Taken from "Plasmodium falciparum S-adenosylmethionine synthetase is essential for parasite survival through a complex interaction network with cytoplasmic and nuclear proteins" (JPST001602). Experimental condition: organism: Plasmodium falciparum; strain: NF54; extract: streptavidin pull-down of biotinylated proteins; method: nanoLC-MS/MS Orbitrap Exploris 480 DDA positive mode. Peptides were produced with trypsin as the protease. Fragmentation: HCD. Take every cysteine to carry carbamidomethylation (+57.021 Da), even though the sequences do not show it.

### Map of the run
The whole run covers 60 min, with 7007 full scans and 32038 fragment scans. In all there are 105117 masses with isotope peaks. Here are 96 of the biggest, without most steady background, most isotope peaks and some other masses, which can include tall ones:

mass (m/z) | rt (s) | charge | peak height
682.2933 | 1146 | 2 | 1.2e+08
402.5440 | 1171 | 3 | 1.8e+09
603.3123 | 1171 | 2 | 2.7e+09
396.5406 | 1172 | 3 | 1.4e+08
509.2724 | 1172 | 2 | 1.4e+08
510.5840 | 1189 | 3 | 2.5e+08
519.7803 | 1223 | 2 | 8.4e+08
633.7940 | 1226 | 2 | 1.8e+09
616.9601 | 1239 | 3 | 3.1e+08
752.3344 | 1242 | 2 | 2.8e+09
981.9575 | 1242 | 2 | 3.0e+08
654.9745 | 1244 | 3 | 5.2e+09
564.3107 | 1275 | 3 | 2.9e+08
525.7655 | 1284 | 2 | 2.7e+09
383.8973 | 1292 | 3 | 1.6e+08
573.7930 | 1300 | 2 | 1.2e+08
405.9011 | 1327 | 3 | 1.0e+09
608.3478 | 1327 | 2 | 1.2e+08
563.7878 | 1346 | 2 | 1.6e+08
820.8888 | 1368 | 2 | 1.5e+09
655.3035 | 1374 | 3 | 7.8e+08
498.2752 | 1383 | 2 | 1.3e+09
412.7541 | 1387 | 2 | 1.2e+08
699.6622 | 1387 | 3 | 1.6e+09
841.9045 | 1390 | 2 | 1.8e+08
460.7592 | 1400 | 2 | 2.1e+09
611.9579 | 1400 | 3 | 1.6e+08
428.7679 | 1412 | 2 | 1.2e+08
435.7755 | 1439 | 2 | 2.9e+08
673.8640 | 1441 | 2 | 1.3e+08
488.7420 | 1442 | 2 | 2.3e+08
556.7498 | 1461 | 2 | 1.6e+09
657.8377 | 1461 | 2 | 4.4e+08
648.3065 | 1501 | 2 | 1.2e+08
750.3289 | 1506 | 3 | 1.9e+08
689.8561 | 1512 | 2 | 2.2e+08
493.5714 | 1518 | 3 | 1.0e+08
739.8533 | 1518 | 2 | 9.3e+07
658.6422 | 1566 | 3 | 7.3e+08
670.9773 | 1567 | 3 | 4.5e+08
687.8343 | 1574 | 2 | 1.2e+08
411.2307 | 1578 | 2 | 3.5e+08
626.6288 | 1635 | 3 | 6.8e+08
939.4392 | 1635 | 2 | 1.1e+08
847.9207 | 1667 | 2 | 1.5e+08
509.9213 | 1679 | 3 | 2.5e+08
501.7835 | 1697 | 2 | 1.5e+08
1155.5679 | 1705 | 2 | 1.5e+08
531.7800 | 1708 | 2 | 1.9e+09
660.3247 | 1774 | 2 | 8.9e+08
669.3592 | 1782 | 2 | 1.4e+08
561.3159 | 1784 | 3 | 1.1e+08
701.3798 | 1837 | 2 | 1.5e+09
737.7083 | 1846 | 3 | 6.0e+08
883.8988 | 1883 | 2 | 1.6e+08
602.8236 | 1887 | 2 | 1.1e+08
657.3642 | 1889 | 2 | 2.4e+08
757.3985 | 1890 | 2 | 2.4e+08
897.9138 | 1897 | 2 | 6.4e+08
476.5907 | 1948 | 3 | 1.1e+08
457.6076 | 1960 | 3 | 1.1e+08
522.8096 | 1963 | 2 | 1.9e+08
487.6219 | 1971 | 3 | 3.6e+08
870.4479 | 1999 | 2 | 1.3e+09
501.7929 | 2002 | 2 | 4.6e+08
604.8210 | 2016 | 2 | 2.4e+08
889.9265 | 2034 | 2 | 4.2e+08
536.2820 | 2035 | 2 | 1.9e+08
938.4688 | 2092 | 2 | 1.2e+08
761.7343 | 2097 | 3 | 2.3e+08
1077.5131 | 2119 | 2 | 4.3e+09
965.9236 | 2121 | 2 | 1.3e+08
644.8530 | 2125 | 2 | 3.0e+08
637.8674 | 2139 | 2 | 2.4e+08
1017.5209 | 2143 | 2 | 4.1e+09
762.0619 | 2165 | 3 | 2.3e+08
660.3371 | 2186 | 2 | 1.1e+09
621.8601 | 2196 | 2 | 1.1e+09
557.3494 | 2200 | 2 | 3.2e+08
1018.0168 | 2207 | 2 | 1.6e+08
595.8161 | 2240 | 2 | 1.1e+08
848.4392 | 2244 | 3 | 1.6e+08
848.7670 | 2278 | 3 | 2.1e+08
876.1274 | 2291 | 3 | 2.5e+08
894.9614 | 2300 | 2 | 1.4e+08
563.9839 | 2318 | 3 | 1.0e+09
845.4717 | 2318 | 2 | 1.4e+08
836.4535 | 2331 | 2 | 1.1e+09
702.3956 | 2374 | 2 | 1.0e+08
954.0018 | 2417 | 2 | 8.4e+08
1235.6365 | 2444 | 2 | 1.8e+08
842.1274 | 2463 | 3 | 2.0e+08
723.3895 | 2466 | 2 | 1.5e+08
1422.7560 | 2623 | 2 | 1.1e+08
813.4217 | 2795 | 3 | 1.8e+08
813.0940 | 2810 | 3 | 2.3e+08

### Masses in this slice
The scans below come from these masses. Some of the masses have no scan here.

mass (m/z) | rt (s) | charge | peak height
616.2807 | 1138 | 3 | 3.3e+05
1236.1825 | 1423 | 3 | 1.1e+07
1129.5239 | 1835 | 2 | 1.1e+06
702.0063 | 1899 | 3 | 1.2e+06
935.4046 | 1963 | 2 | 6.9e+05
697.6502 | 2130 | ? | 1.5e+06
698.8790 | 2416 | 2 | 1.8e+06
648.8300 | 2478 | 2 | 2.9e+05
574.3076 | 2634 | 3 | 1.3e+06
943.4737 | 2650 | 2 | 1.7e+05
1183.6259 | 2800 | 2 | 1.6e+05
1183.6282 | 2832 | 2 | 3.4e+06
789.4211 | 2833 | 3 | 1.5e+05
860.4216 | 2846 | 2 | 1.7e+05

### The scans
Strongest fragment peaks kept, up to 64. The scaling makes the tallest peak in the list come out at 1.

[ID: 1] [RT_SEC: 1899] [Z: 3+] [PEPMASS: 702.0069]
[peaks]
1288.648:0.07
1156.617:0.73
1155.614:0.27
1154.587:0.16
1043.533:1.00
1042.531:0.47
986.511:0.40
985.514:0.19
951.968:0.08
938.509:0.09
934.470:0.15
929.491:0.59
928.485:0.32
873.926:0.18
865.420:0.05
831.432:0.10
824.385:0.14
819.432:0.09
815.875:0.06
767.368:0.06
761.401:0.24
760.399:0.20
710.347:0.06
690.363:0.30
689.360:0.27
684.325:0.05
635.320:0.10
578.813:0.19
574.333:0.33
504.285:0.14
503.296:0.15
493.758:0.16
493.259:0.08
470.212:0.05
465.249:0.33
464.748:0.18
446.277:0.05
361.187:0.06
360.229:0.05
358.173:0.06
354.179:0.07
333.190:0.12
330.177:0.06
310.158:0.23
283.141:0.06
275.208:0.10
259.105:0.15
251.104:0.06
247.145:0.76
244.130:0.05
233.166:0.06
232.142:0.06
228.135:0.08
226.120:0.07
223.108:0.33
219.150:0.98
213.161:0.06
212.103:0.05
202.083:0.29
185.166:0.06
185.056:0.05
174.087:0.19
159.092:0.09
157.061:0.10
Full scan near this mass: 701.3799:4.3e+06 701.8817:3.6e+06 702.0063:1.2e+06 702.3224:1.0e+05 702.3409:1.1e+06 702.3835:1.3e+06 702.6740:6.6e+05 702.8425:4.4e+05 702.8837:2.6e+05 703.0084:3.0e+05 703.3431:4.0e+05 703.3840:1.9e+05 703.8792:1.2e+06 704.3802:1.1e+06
Putative IDs: {"NSGVVNNMK[Biotin]DALMNDKK": "90%"}
Ions assigned: 202.083 = b2 | 174.087 = a2 | 873.926 = y13(2+) | 934.470 = y8 | 259.105 = b3 | 824.385 = y12(2+) | 504.285 = y4 | 275.208 = y2 | 635.320 = y5 | 951.968 = y15(2+) | 1288.648 = y9 | 358.173 = b4 | 815.875 = y12-17(2+) | 767.368 = y11(2+) | 710.347 = y10(2+) | 330.177 = a4 | 185.056 = b2-17 | 244.130 = y4-17(2+) | 865.420 = y13-17(2+)

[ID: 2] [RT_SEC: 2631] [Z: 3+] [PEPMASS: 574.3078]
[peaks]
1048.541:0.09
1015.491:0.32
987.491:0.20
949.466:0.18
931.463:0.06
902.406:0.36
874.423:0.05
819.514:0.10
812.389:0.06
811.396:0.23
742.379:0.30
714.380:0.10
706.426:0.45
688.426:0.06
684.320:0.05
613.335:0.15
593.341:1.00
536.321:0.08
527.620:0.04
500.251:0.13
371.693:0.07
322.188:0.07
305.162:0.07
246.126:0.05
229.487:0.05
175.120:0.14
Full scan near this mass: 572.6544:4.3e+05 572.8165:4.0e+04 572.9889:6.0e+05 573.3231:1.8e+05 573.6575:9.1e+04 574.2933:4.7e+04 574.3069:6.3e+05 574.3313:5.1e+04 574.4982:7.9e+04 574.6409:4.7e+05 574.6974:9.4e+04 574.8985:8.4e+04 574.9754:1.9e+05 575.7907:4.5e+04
Putative IDs: {"VREDLECLIGTLFR": "99%"}
Ions assigned: 593.341 = y5 | 706.426 = y6 | 902.406 = b7 | 1015.491 = b8 | 742.379 = b6 | 987.491 = a8 | 613.335 = b5 | 175.120 = y1 | 500.251 = b4 | 819.514 = y7 | 714.380 = a6 | 536.321 = y4 | 371.693 = b6(2+) | 322.188 = y2 | 305.162 = y2-17 | 688.426 = y6-18

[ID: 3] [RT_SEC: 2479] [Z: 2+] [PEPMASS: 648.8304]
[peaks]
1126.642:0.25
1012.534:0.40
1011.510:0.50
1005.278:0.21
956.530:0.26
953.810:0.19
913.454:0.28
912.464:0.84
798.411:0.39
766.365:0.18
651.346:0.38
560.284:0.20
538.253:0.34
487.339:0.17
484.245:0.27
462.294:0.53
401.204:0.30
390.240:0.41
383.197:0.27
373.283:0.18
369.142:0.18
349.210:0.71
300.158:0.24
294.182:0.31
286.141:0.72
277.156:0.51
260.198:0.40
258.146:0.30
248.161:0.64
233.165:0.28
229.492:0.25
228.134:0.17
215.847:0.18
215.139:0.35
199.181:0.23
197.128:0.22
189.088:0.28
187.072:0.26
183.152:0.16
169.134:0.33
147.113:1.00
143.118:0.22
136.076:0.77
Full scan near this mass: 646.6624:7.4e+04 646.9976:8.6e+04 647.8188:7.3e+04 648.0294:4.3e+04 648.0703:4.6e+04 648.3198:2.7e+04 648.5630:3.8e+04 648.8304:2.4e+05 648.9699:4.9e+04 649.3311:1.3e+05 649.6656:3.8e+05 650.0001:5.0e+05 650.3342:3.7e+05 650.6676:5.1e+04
Putative IDs: {"DGIVNFIDEFK": "99%"}
Ions assigned: 147.113 = y1 | 912.464 = y7 | 286.141 = b3 | 277.156 = y2-17 | 1011.510 = y8 | 798.411 = y6 | 651.346 = y5 | 538.253 = y4 | 294.182 = y2 | 258.146 = a3

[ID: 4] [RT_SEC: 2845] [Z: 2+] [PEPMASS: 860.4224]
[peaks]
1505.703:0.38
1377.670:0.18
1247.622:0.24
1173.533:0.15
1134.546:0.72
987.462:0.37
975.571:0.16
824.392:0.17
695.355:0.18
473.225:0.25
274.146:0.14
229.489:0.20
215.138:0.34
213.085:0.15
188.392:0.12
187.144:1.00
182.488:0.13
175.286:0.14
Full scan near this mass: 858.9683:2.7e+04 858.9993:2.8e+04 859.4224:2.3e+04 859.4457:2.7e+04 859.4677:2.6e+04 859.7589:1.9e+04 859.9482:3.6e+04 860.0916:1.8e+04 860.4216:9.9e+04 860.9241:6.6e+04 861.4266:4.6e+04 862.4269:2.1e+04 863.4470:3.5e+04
Putative IDs: {"TIEEIFYEFMLER": "99%"}
Ions assigned: 187.144 = a2 | 1134.546 = y8 | 1505.703 = y11 | 987.462 = y7 | 215.138 = b2 | 473.225 = b4 | 1247.622 = y9 | 695.355 = y5 | 824.392 = y6

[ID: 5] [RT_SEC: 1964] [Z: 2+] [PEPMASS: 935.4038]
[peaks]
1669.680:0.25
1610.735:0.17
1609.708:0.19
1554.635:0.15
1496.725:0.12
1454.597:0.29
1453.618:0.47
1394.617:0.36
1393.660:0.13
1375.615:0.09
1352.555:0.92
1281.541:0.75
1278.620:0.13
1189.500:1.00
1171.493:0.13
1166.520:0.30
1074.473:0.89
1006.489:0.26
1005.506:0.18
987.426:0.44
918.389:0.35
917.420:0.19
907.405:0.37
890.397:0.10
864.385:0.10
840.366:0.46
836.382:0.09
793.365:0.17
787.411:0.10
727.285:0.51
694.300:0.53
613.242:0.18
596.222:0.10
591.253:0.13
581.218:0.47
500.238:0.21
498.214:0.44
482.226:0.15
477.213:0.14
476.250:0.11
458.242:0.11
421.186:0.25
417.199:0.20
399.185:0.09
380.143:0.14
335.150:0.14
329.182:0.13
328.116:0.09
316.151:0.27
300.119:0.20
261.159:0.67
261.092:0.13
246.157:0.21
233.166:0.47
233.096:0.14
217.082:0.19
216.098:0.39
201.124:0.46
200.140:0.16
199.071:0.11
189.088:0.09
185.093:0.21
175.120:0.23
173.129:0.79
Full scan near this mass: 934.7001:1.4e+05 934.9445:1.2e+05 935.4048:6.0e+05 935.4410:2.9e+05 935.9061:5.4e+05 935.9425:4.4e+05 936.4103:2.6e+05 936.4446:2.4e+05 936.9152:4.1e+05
Putative IDs: {"SLDTTYDSFLNDYCR": "99%"}
Ions assigned: 1189.500 = y9 | 1352.555 = y10 | 1074.473 = y8 | 173.129 = a2 | 727.285 = y5 | 1453.618 = y11 | 201.124 = b2 | 840.366 = y6 | 498.214 = y3 | 987.426 = y7 | 316.151 = b3 | 1669.680 = y13 | 175.120 = y1 | 500.238 = b5-18 | 417.199 = b4 | 217.082 = internal DT | 613.242 = y4 | 335.150 = y2 | 380.143 = internal TYD | 1171.493 = y9-18 | 199.071 = internal DT-18 | 596.222 = y4-17 | 189.088 = internal DT-28 | 399.185 = b4-18
Probable second peptide in the scan: FLSQIDCVNVLCCNK (2+, m/z 935.44): 261.159 = b2 | 421.186 = y3 | 476.250 = b4 | 581.218 = y4 | 694.300 = y5 | 1006.489 = y8 | 1166.520 = y9 | 1281.541 = y10 | 1394.617 = y11 | 1609.708 = y13

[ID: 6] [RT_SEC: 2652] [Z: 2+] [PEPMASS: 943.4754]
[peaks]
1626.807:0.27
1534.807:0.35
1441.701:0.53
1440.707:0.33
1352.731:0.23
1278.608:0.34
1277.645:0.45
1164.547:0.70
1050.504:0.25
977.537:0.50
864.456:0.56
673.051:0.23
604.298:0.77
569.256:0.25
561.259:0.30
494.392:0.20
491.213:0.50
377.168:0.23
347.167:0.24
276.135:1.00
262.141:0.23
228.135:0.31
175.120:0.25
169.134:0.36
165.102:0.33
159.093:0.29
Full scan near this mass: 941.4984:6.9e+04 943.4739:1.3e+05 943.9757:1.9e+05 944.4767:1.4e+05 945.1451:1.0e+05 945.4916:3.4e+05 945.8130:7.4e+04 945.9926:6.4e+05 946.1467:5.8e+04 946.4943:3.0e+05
Putative IDs: {"GLFQYLNADFILNDDK": "99%"}
Ions assigned: 276.135 = internal FQ | 604.298 = y5 | 1164.547 = y10 | 864.456 = y7 | 1441.701 = y12 isotope | 491.213 = y4 | 1277.645 = y11 | 1440.707 = y12 | 228.135 = internal LN | 1050.504 = y9 | 377.168 = y3 | 262.141 = y2

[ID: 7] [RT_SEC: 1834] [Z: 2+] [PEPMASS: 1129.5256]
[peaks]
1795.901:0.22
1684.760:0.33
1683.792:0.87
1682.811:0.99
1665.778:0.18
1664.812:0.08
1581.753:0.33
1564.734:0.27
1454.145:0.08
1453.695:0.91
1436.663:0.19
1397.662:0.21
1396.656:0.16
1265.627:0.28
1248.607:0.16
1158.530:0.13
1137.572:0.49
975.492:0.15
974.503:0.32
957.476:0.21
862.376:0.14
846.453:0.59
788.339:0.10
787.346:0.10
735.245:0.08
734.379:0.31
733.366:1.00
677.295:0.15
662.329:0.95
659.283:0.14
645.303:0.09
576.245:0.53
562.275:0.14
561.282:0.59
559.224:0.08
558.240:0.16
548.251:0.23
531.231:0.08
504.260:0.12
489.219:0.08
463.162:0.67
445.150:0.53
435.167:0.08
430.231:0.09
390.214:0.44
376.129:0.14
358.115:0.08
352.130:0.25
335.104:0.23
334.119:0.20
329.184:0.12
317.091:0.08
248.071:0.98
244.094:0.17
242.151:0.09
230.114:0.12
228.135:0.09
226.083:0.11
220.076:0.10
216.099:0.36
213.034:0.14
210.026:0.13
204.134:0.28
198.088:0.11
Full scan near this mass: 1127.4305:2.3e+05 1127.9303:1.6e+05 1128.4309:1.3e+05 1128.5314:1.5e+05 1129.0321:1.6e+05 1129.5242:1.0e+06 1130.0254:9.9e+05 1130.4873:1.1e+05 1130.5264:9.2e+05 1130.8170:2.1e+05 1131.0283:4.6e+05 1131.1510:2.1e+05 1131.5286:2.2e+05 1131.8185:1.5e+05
Putative IDs: {"SCSQITQGMQYQLATGNWGK": "99%"}
Ions assigned: 733.366 = y7 | 1682.811 = y15 | 248.071 = b2 | 662.329 = y6 | 1453.695 = y13 | 463.162 = b4 | 846.453 = y8 | 561.282 = y5 | 576.245 = b5 | 445.150 = b4-18 | 1137.572 = y10 | 390.214 = y3 | 216.099 = internal SQ | 1581.753 = y14 | 974.503 = y9 | 1265.627 = y11 | 204.134 = y2 | 1564.734 = y14-17 | 335.104 = b3 | 548.251 = a5 | 1795.901 = y16 | 957.476 = y9-17 | 1397.662 = y12 isotope | 1436.663 = y13-17 | 1665.778 = y15-17 | 1248.607 = y11-17 | 558.240 = b5-18 | 1396.656 = y12 | 677.295 = b6 | 862.376 = b8 | 376.129 = internal CSQ | 659.283 = b6-18 | 504.260 = y4 | 329.184 = internal SQI | 230.114 = internal TQ | 198.088 = internal SQ-18 | 788.339 = b7-17 | 220.076 = a2 | 787.346 = b7-18 | 430.231 = internal SQIT | 645.303 = y6-17 | 242.151 = internal QI | 1664.812 = y15-18 | 559.224 = b5-17 | 435.167 = a4 | 317.091 = b3-18

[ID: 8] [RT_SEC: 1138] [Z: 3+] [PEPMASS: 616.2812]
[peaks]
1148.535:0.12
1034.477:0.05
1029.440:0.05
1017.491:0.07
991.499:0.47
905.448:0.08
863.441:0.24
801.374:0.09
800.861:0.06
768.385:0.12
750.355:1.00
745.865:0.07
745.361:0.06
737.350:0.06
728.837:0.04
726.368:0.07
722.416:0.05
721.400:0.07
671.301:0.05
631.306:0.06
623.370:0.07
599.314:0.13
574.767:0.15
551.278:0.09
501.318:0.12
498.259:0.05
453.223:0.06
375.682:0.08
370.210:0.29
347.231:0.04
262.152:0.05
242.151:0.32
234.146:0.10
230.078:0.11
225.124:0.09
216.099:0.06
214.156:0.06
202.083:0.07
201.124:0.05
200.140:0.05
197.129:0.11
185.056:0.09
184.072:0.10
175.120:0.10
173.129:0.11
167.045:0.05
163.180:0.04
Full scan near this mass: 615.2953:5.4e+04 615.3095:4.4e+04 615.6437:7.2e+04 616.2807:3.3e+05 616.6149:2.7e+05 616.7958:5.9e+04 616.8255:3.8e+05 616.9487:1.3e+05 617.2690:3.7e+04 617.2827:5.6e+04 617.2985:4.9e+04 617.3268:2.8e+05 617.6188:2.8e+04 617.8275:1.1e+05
Putative IDs: {"NDQNNINEHYEELSK": "99%"}
Ions assigned: 750.355 = y6-18 | 574.767 = y9(2+) | 1148.535 = y9 | 768.385 = y6 | 230.078 = b2 | 234.146 = y2 | 905.448 = y7 | 375.682 = y6-18(2+) | 745.865 = y12(2+) isotope | 202.083 = a2 | 631.306 = y10(2+) | 800.861 = y13-17(2+) | 453.223 = y7(2+) | 745.361 = y12(2+) | 1034.477 = y8 | 347.231 = y3

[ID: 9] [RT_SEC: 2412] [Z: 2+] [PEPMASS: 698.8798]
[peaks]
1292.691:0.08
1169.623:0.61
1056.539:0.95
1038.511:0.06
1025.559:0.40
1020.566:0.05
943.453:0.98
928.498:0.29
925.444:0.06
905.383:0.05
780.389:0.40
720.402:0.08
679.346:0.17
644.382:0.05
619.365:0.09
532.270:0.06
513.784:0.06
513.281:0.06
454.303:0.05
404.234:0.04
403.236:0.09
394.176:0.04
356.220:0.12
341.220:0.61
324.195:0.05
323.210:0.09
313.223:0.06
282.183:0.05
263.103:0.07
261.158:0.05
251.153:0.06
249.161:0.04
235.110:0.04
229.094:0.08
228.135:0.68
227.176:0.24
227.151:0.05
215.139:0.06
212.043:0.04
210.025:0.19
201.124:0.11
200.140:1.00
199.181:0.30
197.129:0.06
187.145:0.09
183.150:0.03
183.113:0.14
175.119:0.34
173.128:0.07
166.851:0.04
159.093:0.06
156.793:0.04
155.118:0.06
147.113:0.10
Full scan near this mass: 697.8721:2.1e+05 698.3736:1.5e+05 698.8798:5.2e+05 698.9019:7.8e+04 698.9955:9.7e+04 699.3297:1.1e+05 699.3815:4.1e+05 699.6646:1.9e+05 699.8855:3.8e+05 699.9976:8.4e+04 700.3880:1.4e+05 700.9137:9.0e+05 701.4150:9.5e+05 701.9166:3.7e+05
Putative IDs: {"NLLLYTFELDR": "99%"}
Ions assigned: 200.140 = a2 | 943.453 = y7 | 1056.539 = y8 | 228.135 = b2 | 341.220 = b3 | 1169.623 = y9 | 780.389 = y6 | 175.119 = y1 | 199.181 = internal LL-28 | 227.176 = internal LL | 679.346 = y5 | 403.236 = y3 | 323.210 = b3-18 | 313.223 = a3 | 532.270 = y4 | 925.444 = y7-18 | 454.303 = b4 | 324.195 = b3-17

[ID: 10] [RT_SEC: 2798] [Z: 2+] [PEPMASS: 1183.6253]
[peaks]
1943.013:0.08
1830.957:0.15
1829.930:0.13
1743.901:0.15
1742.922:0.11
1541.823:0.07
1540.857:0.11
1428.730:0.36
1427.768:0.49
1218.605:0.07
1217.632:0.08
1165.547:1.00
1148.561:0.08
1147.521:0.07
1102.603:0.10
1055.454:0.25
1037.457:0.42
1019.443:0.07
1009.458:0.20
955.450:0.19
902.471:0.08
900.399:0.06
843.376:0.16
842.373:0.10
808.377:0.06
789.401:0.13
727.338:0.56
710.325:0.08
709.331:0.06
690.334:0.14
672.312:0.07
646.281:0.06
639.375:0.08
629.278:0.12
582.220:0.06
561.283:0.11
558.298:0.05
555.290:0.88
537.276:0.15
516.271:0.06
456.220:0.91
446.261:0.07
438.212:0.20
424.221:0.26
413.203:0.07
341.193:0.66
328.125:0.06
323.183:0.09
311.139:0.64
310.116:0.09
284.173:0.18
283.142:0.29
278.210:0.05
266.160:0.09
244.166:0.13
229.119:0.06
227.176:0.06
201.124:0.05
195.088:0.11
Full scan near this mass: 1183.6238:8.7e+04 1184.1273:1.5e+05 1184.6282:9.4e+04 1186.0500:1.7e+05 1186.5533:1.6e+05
Putative IDs: {"YFILSDSLPLDSLLVEDTTPK": "99%"}
Ions assigned: 311.139 = b2 | 1427.768 = y13 | 283.142 = a2 | 424.221 = b3 | 690.334 = y6 | 789.401 = y7 | 244.166 = y2 | 1829.930 = y17 | 1540.857 = y14 | 1742.922 = y16 | 561.283 = y5 | 1102.603 = y10 | 1217.632 = y11 | 1943.013 = y18 | 902.471 = y8 | 639.375 = internal PLDSLL | 413.203 = internal DSLP | 446.261 = y4 | 672.312 = y6-18 | 808.377 = b7-18

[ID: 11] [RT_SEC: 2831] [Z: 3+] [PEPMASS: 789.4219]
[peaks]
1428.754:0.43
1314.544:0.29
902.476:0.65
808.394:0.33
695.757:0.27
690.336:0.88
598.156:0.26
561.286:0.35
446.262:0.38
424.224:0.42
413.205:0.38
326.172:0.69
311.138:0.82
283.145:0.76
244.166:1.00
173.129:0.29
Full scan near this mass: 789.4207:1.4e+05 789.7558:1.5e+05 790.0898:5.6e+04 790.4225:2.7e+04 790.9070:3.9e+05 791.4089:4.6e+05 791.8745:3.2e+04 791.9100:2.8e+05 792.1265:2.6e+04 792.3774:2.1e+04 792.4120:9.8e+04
Same neutral mass as scan 10, at another charge. Shared peaks include that scan's b2, b3, y2, y4, y5, y6 and y8.
Putative IDs: {"YFILSDSLPLDSLLVEDTTPK": "90%"}
Ions assigned: 244.166 = y2 | 690.336 = y6 | 311.138 = b2 | 283.145 = a2 | 326.172 = internal PLD | 902.476 = y8 | 424.224 = b3 | 413.205 = internal DSLP | 446.262 = y4 | 561.286 = y5 | 808.394 = b7-18

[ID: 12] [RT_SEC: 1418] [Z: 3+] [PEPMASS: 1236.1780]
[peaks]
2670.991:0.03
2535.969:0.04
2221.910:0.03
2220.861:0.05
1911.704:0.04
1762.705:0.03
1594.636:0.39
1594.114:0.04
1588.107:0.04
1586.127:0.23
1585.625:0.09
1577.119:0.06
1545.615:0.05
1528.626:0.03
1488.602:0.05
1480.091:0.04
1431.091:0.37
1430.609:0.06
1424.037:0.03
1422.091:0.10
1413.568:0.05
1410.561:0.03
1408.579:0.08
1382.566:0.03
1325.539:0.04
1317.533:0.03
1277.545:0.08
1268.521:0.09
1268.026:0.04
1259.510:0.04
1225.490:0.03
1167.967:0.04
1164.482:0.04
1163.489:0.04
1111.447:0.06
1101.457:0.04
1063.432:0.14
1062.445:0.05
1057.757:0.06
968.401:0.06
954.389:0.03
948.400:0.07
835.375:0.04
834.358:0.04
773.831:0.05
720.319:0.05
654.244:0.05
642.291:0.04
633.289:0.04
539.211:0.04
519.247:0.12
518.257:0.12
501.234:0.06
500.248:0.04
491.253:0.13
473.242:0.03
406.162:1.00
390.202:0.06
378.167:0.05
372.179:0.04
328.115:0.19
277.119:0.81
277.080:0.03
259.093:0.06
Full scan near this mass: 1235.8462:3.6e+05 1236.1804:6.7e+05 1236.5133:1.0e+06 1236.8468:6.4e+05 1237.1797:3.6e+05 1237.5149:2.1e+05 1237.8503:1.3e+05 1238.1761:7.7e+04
Putative IDs: {"FEEIPDDPNN[Deamidated]SLDNTENSEHMNTNNNSDQNEK": "85%", "FEEIPDDPN[Deamidated]NSLDNTENSEHMNTNNNSDQNEK": "10%"}
Ions assigned under the best match: 406.162 = b3 | 277.119 = b2 | 1594.636 = y28(2+) | 1431.091 = y25(2+) | 1586.127 = b28-18(2+) | 328.115 = internal PDD | 491.253 = a4 | 518.257 = y4 | 519.247 = b4 | 1422.091 = y25-18(2+) | 1268.521 = y22(2+) isotope | 1585.625 = y28-18(2+) | 1277.545 = y11 | 1408.579 = y12 | 948.400 = y8 | 501.234 = b4-18 | 259.093 = internal EE | 390.202 = y3 | 720.319 = y6 | 654.244 = internal PDDPNN[Deamidated] | 1062.445 = y9 | 1488.602 = y26(2+) | 1545.615 = y13 | 378.167 = a3 | 1268.026 = y22(2+) | 1164.482 = y10 isotope | 500.248 = y4-18 | 834.358 = y7 | 1325.539 = y23(2+) | 372.179 = internal EEI | 1163.489 = y10 | 539.211 = internal PDDPN | 1480.091 = y26-17(2+) | 633.289 = y5 | 1101.457 = y19-18(2+) | 1259.510 = b11 | 1167.967 = y20(2+) | 1528.626 = y13-17 | 1382.566 = y24(2+)

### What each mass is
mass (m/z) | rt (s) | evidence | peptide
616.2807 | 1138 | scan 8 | NDQNNINEHYEELSK
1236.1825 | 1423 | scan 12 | FEEIPDDPNN[Deamidated]SLDNTENSEHMNTNNNSDQNEK (site uncertain)
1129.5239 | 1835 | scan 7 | SCSQITQGMQYQLATGNWGK
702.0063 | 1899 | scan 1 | NSGVVNNMK[Biotin]DALMNDKK
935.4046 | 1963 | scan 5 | SLDTTYDSFLNDYCR
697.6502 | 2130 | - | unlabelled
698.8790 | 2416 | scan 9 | NLLLYTFELDR
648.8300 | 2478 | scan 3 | DGIVNFIDEFK
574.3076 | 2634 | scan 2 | VREDLECLIGTLFR
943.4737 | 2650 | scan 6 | GLFQYLNADFILNDDK
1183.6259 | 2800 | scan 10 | YFILSDSLPLDSLLVEDTTPK
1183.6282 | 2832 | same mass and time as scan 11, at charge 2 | YFILSDSLPLDSLLVEDTTPK
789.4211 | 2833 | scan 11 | YFILSDSLPLDSLLVEDTTPK
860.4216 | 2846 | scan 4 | TIEEIFYEFMLER